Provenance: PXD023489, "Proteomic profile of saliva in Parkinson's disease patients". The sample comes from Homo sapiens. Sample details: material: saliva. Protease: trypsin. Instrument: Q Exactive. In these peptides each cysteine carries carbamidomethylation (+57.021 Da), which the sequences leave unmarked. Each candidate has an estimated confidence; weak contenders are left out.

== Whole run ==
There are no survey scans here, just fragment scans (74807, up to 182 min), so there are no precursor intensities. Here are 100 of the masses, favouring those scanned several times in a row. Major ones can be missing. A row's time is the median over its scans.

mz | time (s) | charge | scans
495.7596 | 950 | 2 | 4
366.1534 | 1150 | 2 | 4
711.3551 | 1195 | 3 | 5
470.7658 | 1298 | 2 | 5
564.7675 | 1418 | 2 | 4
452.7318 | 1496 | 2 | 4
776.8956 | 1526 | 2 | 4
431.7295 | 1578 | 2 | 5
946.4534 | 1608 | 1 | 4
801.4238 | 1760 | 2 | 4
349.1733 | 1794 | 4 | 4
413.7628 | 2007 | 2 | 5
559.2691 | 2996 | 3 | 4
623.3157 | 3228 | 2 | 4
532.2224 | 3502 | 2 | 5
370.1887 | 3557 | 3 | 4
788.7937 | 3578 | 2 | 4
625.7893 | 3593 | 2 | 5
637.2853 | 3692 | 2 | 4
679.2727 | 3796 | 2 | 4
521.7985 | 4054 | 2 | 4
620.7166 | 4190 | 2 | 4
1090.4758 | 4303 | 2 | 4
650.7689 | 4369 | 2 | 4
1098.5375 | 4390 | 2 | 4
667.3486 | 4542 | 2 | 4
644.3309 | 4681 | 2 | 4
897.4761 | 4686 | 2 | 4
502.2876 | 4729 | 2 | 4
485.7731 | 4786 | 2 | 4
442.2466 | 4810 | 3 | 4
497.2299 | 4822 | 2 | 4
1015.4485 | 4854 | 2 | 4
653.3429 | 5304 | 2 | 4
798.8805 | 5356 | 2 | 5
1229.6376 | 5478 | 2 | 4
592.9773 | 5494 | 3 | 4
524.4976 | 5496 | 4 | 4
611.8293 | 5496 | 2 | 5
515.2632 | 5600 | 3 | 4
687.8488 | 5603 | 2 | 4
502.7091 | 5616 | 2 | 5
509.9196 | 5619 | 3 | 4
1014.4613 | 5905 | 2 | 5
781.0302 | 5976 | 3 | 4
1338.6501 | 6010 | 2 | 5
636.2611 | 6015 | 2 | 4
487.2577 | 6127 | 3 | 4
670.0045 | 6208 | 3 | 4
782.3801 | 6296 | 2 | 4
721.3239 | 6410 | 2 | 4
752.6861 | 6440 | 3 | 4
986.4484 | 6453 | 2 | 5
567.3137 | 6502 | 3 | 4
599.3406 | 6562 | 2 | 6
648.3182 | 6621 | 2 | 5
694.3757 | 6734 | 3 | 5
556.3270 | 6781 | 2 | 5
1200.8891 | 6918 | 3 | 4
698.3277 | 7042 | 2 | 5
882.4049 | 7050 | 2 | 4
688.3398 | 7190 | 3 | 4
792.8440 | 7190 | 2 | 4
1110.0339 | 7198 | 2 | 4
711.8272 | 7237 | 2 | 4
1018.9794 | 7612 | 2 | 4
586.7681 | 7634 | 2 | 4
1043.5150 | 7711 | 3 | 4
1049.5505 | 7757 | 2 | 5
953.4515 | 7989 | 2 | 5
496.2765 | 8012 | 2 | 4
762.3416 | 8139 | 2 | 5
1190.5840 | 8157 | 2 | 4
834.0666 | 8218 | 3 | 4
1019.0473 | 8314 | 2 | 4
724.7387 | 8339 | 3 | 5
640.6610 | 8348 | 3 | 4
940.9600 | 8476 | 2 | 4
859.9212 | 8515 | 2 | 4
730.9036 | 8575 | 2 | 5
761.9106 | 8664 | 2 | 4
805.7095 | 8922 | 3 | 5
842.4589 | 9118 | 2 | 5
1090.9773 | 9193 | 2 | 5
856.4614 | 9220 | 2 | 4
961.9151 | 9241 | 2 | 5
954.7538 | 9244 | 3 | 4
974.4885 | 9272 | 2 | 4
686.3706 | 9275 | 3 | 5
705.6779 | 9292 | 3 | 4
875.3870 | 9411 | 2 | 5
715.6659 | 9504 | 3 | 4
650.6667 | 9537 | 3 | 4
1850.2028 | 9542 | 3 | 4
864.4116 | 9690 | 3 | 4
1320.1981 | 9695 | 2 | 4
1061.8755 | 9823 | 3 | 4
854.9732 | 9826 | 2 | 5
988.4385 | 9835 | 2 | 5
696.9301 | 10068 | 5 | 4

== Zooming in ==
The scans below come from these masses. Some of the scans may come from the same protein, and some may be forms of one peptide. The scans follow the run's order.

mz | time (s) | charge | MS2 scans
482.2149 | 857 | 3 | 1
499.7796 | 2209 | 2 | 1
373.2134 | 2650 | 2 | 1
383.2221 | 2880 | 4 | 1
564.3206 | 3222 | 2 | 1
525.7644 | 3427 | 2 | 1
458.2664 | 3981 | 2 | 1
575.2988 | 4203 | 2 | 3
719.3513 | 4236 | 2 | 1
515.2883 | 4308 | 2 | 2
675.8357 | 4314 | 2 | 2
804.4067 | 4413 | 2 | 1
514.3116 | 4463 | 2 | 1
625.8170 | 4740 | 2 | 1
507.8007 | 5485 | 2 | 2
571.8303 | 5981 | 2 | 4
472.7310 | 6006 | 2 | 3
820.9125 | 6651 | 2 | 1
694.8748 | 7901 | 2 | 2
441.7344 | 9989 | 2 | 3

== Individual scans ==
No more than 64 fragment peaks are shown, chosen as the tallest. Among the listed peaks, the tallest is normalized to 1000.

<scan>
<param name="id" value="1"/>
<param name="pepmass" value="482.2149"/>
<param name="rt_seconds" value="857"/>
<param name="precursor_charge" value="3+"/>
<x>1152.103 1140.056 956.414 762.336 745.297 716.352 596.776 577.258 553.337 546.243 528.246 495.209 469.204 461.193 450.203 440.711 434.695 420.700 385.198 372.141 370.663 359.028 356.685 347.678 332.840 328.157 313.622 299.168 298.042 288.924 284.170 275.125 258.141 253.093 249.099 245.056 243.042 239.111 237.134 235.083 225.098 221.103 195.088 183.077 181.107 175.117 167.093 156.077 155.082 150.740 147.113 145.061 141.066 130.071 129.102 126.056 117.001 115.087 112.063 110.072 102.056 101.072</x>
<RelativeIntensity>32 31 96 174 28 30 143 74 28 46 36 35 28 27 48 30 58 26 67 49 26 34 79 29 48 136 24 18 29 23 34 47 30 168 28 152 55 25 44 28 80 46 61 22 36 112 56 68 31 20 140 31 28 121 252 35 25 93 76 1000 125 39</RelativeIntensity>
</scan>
Suggested sequence: HDHVGHGQSEGER - 0.99
Annotated peaks: 175.117: y1 | 577.258: y5 | 762.336: y7 | 450.203: y8(2+) | 956.414: y9 | 528.246: y10(2+) | 596.776: y11(2+) | 253.093: b2 | 546.243: b5 | 370.663: b7(2+) | 434.695: b8(2+) | 745.297: y7-NH3 | 235.083: b2-H2O | 372.141: b3-H2O | 469.204: b9-H2O(2+) | 225.098: a2 | 167.093: int(GH-CO) | 195.088: int(GH) | 237.134: int(HV) | 101.072: Imm-Q | 102.056: Imm-E | 110.072: Imm-H

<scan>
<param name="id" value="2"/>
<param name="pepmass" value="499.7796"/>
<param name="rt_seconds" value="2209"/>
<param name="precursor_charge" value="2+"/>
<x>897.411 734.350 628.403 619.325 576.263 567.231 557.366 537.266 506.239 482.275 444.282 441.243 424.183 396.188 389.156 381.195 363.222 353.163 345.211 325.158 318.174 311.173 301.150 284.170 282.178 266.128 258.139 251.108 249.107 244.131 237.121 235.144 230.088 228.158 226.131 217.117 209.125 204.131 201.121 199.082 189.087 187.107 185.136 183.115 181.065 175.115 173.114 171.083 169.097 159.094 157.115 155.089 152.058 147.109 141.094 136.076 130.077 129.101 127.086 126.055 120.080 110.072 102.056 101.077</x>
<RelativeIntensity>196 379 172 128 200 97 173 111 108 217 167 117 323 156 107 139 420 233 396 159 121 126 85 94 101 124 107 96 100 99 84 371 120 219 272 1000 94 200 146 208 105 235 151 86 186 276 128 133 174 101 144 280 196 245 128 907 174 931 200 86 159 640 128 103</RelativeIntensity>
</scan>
Suggested sequence: ESGPALVKPT - 0.99
Annotated peaks: 217.117: y2 | 345.211: y3 | 444.282: y4 | 557.366: y5 | 628.403: y6 | 424.183: b5-H2O | 537.266: b6-H2O | 102.056: a1 | 189.087: a2

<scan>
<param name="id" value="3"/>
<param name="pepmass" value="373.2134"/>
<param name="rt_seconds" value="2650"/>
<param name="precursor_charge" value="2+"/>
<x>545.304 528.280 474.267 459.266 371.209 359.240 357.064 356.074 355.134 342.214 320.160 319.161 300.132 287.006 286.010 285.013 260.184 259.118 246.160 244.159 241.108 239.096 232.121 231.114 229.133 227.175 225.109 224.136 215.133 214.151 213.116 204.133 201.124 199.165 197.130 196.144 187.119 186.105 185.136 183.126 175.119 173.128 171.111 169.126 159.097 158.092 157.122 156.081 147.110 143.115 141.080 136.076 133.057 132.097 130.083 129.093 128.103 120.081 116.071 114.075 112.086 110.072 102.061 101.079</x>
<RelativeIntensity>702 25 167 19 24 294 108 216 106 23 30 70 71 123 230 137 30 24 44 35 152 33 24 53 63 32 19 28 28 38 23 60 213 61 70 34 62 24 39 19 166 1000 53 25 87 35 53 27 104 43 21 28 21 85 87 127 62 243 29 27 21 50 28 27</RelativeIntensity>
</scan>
Suggested sequence: SLADIAR - 0.85 / something else - 0.15
Annotated peaks: 175.119: y1 | 246.160: y2 | 359.240: y3 | 474.267: y4 | 545.304: y5 | 201.124: b2 | 158.092: y1-NH3 | 229.133: y2-NH3 | 342.214: y3-NH3 | 528.280: y5-NH3 | 173.128: a2 | 112.086: Imm-R-NH3

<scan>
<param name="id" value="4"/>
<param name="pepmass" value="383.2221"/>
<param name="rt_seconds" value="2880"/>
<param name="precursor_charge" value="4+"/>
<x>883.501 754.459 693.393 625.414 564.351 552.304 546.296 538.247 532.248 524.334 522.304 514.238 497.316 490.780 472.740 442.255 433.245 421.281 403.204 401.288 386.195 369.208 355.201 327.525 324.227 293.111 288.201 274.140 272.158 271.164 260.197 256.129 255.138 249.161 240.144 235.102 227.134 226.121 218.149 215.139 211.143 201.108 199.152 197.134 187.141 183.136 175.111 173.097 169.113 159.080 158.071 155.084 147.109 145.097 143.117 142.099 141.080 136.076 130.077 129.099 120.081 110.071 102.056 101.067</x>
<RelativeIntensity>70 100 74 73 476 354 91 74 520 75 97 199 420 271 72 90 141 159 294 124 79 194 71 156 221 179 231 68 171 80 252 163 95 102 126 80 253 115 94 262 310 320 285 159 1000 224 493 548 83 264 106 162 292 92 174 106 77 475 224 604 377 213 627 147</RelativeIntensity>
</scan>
Suggested sequence: PLLPEPEEKPKPR - 0.99
Annotated peaks: 497.316: y4 | 249.161: y4(2+) | 625.414: y5 | 754.459: y6 | 883.501: y7 | 442.255: y7(2+) | 490.780: y8(2+) | 327.525: y8(3+) | 211.143: b2 | 324.227: b3 | 421.281: b4 | 433.245: y7-H2O(2+) | 546.296: y9-H2O(2+) | 102.056: Imm-E

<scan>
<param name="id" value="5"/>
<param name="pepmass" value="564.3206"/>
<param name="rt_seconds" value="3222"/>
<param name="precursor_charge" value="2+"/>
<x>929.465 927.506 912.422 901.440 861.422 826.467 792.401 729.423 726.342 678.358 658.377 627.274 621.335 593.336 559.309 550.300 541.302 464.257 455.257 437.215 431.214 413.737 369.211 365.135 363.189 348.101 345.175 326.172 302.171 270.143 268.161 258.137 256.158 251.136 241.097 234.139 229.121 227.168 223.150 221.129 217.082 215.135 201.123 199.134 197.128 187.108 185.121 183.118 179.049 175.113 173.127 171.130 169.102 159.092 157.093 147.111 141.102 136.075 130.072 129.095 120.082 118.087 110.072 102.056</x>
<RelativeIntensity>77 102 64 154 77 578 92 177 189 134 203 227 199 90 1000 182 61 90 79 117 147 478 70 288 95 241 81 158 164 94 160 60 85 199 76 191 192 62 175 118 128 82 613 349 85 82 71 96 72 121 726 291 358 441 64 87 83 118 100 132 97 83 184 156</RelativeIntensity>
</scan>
Suggested sequence: SLTPAVPVESK - 0.99
Annotated peaks: 147.111: y1 | 363.189: y3 | 559.309: y5 | 658.377: y6 | 826.467: y8 | 413.737: y8(2+) | 927.506: y9 | 464.257: y9(2+) | 201.123: b2 | 302.171: b3 | 345.175: y3-H2O | 541.302: y5-H2O | 455.257: y9-H2O(2+) | 173.127: a2 | 270.143: int(TPA) | 326.172: int(PVE) | 369.211: int(TPAV) | 102.056: Imm-E

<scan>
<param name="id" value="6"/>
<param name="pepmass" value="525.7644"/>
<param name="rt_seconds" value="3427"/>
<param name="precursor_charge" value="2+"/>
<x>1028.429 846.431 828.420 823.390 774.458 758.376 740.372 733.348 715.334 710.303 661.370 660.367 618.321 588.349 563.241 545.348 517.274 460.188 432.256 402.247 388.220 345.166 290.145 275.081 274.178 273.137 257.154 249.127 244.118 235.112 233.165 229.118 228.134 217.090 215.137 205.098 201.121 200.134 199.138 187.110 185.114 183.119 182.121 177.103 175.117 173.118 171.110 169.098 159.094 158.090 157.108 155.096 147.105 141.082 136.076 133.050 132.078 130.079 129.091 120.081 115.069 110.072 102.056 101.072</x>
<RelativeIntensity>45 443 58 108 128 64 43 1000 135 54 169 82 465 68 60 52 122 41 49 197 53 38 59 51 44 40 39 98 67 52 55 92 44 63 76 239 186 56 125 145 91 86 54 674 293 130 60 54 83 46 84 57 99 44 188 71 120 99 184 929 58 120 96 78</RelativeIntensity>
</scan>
Suggested sequence: GFIDTDQVR - 0.99
Annotated peaks: 175.117: y1 | 402.247: y3 | 517.274: y4 | 618.321: y5 | 733.348: y6 | 846.431: y7 | 205.098: b2 | 157.108: y1-H2O | 715.334: y6-H2O | 828.420: y7-H2O | 177.103: a2 | 228.134: int(QV) | 229.118: int(ID) | 101.072: Imm-Q | 120.081: Imm-F

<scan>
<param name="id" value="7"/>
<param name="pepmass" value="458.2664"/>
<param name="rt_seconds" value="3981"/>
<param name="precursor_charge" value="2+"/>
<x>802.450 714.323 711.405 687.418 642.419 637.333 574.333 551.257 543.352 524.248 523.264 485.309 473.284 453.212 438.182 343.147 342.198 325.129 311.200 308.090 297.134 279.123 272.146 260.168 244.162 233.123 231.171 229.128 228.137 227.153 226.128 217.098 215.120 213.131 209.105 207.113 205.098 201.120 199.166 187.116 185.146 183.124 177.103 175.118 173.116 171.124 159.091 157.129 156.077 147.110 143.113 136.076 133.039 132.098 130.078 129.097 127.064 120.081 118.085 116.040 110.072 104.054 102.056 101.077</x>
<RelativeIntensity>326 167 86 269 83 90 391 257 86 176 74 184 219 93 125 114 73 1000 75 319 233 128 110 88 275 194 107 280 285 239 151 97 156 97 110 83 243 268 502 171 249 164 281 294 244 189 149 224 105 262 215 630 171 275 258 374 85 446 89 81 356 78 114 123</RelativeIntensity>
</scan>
Suggested sequence: LDITGQLR - 0.80 / something else - 0.20
Annotated peaks: 175.118: y1 | 473.284: y4 | 574.333: y5 | 687.418: y6 | 802.450: y7 | 342.198: b3 | 201.120: a2

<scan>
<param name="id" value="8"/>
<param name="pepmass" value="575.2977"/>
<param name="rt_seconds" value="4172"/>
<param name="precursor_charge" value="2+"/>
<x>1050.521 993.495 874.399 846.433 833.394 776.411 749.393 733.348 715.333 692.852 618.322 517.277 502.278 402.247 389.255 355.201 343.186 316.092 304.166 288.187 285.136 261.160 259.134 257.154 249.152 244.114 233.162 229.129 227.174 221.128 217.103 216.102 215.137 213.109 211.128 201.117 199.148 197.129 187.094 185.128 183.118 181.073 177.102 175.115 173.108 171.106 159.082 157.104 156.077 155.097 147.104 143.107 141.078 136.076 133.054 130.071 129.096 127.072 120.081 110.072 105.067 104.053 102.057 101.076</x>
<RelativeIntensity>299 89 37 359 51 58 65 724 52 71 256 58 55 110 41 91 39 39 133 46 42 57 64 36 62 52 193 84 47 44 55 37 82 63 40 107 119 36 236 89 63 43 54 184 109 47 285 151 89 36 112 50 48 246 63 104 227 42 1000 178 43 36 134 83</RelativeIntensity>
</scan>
Against scan 6, this peptide measures about 99.07 Da heavier. The peaks in common include that scan's y3, y4, y5, y6 and y7. Moved by the same mass: that scan's b2 to 304.166 (b3 here).
Suggested sequence: VGFIDTDQVR - 0.99
Annotated peaks: 402.247: y3 | 517.277: y4 | 618.322: y5 | 733.348: y6 | 846.433: y7 | 993.495: y8 | 1050.521: y9 | 304.166: b3 | 715.333: y6-H2O | 261.160: int(FI) | 120.081: Imm-F

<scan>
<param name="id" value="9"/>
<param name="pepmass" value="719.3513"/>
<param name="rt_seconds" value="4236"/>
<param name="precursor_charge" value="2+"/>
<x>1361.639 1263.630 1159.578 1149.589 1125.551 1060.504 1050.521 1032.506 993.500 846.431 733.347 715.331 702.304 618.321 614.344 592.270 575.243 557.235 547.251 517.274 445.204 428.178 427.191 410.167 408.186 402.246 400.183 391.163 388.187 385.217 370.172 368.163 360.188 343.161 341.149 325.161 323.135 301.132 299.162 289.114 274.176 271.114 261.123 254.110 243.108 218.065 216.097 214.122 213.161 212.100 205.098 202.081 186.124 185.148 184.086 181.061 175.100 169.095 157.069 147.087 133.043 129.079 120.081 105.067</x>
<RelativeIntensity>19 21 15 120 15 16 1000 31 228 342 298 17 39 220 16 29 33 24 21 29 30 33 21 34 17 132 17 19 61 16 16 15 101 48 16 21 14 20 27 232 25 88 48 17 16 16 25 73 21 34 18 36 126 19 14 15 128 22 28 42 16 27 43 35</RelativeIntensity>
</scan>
Against scan 8, this peptide measures about 288.11 Da heavier. The peaks in common include scan 8's y3, y4, y5, y6, y7, y8 and y9. Moved by the same mass: that scan's b3 to 592.270 (b6 here).
Suggested sequence: SSNVGFIDTDQVR - 0.99
Annotated peaks: 402.246: y3 | 517.274: y4 | 618.321: y5 | 733.347: y6 | 846.431: y7 | 993.500: y8 | 1050.521: y9 | 1149.589: y10 | 1263.630: y11 | 289.114: b3 | 388.187: b4 | 445.204: b5 | 592.270: b6 | 385.217: y3-NH3 | 715.331: y6-H2O | 1032.506: y9-H2O | 370.172: b4-H2O | 427.191: b5-H2O | 428.178: b5-NH3 | 575.243: b6-NH3 | 261.123: a3 | 360.188: a4 | 202.081: int(SN) | 205.098: int(GF) | 343.161: int(DQV) | 120.081: Imm-F

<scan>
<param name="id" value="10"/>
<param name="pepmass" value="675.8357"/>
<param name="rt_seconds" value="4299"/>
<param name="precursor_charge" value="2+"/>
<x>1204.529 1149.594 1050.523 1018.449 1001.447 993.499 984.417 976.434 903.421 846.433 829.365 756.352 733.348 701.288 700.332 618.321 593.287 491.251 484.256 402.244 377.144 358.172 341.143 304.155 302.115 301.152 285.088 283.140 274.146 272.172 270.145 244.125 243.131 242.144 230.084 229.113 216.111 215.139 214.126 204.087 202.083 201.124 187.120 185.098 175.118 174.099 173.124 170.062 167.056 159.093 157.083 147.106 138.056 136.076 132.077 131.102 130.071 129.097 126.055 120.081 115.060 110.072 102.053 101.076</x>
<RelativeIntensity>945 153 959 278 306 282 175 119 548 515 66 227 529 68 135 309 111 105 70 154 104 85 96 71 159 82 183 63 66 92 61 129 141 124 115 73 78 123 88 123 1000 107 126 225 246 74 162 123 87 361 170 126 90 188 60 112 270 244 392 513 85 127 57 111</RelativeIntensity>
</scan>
Relative to scan 9, the neutral mass is about 87.03 Da lighter. Recurring here: that scan's y3, y7, y8, y9 and y10. Moved by the same mass: scan 9's b3 to 202.083 (b2 here), b4 to 301.152 (b3 here), b5 to 358.172 (b4 here).
Suggested sequence: SNVGFIDTDQVR - 0.99
Annotated peaks: 175.118: y1 | 402.244: y3 | 846.433: y7 | 993.499: y8 | 1050.523: y9 | 1149.594: y10 | 202.083: b2 | 301.152: b3 | 358.172: b4 | 618.321: b6 | 733.348: b7 | 283.140: b3-H2O | 341.143: b4-NH3 | 120.081: Imm-F

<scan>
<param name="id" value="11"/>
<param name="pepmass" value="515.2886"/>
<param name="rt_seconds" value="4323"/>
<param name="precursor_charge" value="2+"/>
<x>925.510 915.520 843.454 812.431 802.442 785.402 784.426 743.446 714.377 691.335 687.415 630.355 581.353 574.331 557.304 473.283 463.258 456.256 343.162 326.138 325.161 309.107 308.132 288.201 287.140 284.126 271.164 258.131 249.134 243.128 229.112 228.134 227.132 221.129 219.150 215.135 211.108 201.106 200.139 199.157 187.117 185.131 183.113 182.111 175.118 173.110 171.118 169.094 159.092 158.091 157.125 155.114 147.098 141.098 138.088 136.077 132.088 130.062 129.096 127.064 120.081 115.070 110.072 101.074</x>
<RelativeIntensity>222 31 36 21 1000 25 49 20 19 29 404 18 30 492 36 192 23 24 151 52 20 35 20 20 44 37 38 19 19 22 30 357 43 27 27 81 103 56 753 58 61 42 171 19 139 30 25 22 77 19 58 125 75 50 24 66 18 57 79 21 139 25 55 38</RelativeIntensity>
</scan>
Suggested sequence: NLDITGQLR - 0.99
Annotated peaks: 175.118: y1 | 288.201: y2 | 473.283: y4 | 574.331: y5 | 687.415: y6 | 802.442: y7 | 915.520: y8 | 228.134: b2 | 343.162: b3 | 158.091: y1-NH3 | 456.256: y4-NH3 | 557.304: y5-NH3 | 784.426: y7-H2O | 211.108: b2-NH3 | 326.138: b3-NH3 | 200.139: a2

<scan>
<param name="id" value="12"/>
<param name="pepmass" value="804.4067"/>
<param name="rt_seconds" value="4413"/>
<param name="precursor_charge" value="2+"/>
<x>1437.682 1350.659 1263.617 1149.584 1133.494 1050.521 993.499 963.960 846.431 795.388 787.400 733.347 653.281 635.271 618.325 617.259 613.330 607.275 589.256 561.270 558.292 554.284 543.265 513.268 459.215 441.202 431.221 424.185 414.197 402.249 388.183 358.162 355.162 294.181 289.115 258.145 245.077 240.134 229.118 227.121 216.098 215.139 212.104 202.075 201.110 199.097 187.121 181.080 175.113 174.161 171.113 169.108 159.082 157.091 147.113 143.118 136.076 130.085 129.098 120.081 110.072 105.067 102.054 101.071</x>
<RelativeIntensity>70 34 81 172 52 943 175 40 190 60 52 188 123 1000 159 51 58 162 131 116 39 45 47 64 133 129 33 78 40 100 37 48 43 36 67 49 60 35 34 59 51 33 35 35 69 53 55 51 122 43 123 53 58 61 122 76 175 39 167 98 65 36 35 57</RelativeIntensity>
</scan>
Relative to scan 9, the neutral mass is about 170.11 Da heavier. Shared peaks include that scan's y3, y5, y6, y7, y8, y9, y10 and y11. Moved by the same mass: scan 9's b3 to 459.215 (b5 here), b4 to 558.292 (b6 here).
Suggested sequence: VASSNVGFIDTDQVR - 0.99
Annotated peaks: 402.249: y3 | 618.325: y5 | 733.347: y6 | 846.431: y7 | 993.499: y8 | 1050.521: y9 | 1149.584: y10 | 1263.617: y11 | 1350.659: y12 | 1437.682: y13 | 171.113: b2 | 258.145: b3 | 459.215: b5 | 558.292: b6 | 240.134: b3-H2O | 441.202: b5-H2O | 143.118: a2 | 431.221: a5 | 795.388: parent-H2O(2+) | 229.118: int(ID) | 289.115: int(SSN) | 388.183: int(SSNV) | 101.071: Imm-Q | 120.081: Imm-F

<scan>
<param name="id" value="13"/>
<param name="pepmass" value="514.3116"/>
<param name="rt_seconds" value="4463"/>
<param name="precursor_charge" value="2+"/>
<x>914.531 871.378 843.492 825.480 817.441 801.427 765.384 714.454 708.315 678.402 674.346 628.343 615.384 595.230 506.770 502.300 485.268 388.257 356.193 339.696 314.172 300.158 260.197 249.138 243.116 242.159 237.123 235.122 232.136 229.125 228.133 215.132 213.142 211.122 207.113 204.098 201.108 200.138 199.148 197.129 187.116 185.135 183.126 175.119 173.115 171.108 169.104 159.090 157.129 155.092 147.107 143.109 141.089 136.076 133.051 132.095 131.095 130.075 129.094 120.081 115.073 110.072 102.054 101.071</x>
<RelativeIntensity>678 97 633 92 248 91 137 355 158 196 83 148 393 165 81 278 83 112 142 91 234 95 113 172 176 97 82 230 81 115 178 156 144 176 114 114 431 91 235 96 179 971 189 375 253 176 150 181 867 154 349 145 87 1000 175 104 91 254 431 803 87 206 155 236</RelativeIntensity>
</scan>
Suggested sequence: IAEVLNQLK - 0.99
Annotated peaks: 260.197: y2 | 388.257: y3 | 502.300: y4 | 615.384: y5 | 714.454: y6 | 843.492: y7 | 914.531: y8 | 314.172: b3 | 825.480: y7-H2O | 101.071: Imm-Q | 102.054: Imm-E

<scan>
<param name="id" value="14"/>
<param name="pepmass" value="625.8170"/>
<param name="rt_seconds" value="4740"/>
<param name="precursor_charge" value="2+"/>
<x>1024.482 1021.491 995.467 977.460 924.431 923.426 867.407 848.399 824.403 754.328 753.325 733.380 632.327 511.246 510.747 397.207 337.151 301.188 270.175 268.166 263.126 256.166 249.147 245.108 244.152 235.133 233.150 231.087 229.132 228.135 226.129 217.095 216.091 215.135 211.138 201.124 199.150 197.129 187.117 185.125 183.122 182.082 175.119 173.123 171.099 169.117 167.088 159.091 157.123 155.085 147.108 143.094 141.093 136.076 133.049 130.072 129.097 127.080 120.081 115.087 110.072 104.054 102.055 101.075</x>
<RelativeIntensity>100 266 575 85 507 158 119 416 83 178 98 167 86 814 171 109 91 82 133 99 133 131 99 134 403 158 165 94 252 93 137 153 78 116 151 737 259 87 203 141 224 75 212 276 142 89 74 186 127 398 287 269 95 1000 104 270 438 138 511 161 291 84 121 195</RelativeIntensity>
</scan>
Suggested sequence: AAIFDTENLEK - 0.75 / something else - 0.25
Annotated peaks: 632.327: y5 | 733.380: y6 | 848.399: y7 | 995.467: y8 | 256.166: b3 | 977.460: y8-H2O | 115.087: a2 | 102.055: Imm-E | 120.081: Imm-F

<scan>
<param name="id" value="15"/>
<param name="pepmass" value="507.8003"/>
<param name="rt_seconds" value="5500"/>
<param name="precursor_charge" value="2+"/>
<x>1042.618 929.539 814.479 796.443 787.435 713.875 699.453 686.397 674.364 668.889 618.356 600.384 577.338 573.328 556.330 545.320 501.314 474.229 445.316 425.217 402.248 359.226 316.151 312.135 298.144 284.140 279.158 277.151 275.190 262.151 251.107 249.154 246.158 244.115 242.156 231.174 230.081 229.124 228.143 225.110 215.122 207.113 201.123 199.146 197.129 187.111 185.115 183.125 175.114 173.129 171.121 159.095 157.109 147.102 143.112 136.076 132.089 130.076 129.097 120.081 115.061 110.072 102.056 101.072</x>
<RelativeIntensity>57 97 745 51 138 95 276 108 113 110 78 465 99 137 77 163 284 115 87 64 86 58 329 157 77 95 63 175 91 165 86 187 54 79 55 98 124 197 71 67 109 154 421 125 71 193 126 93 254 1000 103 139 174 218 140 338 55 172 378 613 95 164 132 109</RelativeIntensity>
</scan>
Suggested sequence: SLDVVVNLR - 0.99
Annotated peaks: 402.248: y3 | 501.314: y4 | 600.384: y5 | 699.453: y6 | 814.479: y7 | 201.123: b2 | 316.151: b3 | 157.109: y1-H2O | 298.144: b3-H2O | 173.129: a2

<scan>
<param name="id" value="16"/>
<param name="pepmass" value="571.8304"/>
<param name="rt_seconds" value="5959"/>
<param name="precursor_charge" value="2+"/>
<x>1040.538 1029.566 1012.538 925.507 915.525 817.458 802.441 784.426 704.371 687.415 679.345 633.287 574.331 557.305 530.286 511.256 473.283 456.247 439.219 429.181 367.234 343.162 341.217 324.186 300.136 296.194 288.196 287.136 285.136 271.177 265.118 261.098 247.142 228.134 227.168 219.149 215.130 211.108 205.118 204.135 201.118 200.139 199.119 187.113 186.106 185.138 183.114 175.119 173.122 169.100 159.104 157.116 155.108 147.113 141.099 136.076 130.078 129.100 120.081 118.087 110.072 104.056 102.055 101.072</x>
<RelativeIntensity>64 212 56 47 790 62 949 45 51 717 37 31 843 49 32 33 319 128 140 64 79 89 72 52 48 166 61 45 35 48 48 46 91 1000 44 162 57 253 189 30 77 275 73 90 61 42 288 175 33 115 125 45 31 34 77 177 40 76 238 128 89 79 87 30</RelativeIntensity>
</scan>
Against scan 11, the neutral mass is about 113.08 Da heavier. The peaks in common include scan 11's y1, y4, y5, y6, y7 and y8. Shifted by that mass: that scan's b2 to 341.217 (b3 here), b3 to 456.247 (b4 here).
Suggested sequence: LNLDITGQLR - 0.99
Annotated peaks: 175.119: y1 | 473.283: y4 | 574.331: y5 | 687.415: y6 | 802.441: y7 | 915.525: y8 | 1029.566: y9 | 228.134: b2 | 341.217: b3 | 456.247: b4 | 271.177: y2-NH3 | 557.305: y5-NH3 | 784.426: y7-H2O | 1012.538: y9-NH3 | 211.108: b2-NH3 | 439.219: b4-NH3 | 200.139: a2 | 287.136: int(TGQ) | 343.162: int(NLD) | 101.072: Imm-Q

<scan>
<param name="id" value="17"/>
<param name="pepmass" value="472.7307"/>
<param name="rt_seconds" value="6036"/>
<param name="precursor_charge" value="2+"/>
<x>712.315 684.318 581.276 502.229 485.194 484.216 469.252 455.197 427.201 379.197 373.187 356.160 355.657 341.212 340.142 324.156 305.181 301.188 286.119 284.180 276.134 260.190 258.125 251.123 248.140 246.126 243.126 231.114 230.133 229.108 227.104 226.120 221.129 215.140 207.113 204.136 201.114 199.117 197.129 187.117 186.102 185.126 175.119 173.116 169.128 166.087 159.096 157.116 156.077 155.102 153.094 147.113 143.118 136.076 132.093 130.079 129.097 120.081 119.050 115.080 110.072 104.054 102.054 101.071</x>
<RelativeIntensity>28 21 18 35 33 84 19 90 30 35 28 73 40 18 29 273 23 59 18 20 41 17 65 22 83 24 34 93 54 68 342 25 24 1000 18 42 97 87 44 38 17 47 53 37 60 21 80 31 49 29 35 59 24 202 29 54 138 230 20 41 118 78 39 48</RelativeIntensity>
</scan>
Suggested sequence: QFPEPMPV - 0.95
Annotated peaks: 215.140: y2 | 276.134: b2 | 373.187: b3 | 502.229: b4 | 197.129: y2-H2O | 258.125: b2-H2O | 356.160: b3-NH3 | 484.216: b4-H2O | 485.194: b4-NH3 | 581.276: b5-H2O | 712.315: b6-H2O | 101.071: a1 | 248.140: a2 | 324.156: int(PEP) | 455.197: int(PEPM) | 102.054: Imm-E | 104.054: Imm-M | 120.081: Imm-F

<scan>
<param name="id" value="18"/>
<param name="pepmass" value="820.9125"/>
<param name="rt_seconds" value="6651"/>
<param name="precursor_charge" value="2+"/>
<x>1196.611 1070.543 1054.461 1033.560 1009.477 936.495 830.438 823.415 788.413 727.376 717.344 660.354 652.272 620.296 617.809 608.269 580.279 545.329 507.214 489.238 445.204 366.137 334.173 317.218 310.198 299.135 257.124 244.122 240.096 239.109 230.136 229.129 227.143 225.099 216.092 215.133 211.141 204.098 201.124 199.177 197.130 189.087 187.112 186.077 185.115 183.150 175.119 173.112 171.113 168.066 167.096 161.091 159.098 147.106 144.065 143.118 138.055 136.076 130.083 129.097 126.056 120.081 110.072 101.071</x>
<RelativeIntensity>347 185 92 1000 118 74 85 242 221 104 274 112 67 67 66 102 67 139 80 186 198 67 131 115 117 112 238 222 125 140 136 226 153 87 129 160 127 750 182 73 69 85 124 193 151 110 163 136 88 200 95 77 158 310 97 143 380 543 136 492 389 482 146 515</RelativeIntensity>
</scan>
Suggested sequence: TSQQYPLYDLDLGK - 0.99
Annotated peaks: 317.218: y3 | 545.329: y5 | 660.354: y6 | 823.415: y7 | 936.495: y8 | 1033.560: y9 | 1196.611: y10 | 189.087: b2 | 445.204: b4 | 608.269: b5 | 299.135: b3-H2O | 161.091: a2 | 489.238: int(PLYD) | 717.344: int(PLYDLD) | 101.071: Imm-Q | 136.076: Imm-Y

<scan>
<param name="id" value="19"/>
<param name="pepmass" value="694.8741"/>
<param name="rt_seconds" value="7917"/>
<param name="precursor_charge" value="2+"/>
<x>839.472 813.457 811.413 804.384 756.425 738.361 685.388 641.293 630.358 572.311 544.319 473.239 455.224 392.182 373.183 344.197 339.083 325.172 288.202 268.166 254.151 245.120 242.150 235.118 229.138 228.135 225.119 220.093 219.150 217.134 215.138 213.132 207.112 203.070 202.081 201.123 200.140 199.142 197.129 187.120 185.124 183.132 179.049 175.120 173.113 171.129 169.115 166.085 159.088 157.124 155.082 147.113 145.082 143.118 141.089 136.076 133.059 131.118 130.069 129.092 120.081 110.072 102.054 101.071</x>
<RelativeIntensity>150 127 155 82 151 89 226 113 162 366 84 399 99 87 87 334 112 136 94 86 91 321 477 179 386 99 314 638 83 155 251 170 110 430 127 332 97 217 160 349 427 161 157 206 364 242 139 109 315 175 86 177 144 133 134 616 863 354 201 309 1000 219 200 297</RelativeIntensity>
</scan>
Suggested sequence: LQPFVEVLATASN - 0.70 / something else - 0.30
Annotated peaks: 133.059: y1 | 220.093: y2 | 392.182: y4 | 242.150: b2 | 813.457: b7 | 202.081: y2-H2O | 203.070: y2-NH3 | 344.197: int(PFV) | 473.239: int(PFVE) | 572.311: int(PFVEV) | 101.071: Imm-Q | 102.054: Imm-E | 120.081: Imm-F

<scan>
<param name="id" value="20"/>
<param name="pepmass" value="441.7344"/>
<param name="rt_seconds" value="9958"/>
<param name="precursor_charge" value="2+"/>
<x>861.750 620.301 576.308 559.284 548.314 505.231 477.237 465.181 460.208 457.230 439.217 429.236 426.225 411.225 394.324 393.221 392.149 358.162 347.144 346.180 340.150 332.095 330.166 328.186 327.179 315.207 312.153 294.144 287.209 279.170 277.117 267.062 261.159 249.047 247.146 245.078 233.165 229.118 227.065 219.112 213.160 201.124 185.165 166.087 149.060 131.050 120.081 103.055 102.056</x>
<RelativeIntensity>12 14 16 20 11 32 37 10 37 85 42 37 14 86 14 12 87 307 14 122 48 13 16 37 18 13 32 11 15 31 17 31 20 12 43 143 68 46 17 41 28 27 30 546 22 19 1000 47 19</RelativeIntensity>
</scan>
Suggested sequence: EDLVFIF - 0.98
Annotated peaks: 166.087: y1 | 279.170: y2 | 245.078: b2 | 358.162: b3 | 457.230: b4 | 261.159: y2-H2O | 227.065: b2-H2O | 340.150: b3-H2O | 439.217: b4-H2O | 102.056: a1 | 330.166: a3 | 429.236: a4 | 185.165: int(LV-CO) | 201.124: int(DL-CO) | 213.160: int(LV) | 229.118: int(DL) | 247.146: int(VF) | 328.186: int(DLV) | 120.081: Imm-F

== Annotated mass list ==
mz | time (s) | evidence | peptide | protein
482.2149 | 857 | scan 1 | HDHVGHGQSEGER | MGLL
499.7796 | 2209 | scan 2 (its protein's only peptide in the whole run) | ESGPALVKPT | IGHV2-70D (or a close relative) (rests on one peptide)
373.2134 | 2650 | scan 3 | SLADIAR | PSMA3
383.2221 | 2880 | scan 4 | PLLPEPEEKPKPR | CAST
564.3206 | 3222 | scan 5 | SLTPAVPVESK | CAST
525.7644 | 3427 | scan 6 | GFIDTDQVR | BPIFB2
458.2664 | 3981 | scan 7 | LDITGQLR (uncertain) | BPIFB2, if the peptide is right
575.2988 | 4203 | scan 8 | VGFIDTDQVR | BPIFB2
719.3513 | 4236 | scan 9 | SSNVGFIDTDQVR | BPIFB2
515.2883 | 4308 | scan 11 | NLDITGQLR | BPIFB2
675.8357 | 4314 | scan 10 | SNVGFIDTDQVR | BPIFB2
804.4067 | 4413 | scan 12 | VASSNVGFIDTDQVR | BPIFB2
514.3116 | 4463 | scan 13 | IAEVLNQLK | DSP
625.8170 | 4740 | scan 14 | AAIFDTENLEK (uncertain) | DSP, if the peptide is right
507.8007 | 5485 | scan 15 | SLDVVVNLR | BPIFB2
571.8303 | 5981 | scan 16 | LNLDITGQLR | BPIFB2
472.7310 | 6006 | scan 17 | QFPEPMPV | BPIFB2
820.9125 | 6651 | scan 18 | TSQQYPLYDLDLGK | DSP
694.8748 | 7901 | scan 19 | LQPFVEVLATASN (uncertain) | BPIFB2, if the peptide is right
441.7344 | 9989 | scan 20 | EDLVFIF | CFL1 (or a close relative)

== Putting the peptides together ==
- Scans 4 and 5: 2 peptides of Calpastatin (CAST, P20810). These scans cover residues 133-143 and 351-363 of its 708 residues.
- Scans 6, 8, 9, 10, 11, 12, 15, 16 and 17: 9 peptides of BPI fold-containing family B member 2 (BPIFB2, Q8N4F0). These scans cover residues 277-286, 307-314, 357-365 and 389-403 of its 458 residues. Scans 7 and 19 may belong here too.
- Scans 13 and 18: 2 peptides of Desmoplakin (DSP, P15924). These scans cover residues 719-727 and 842-855 of its 2871 residues. Scan 14 may belong here too.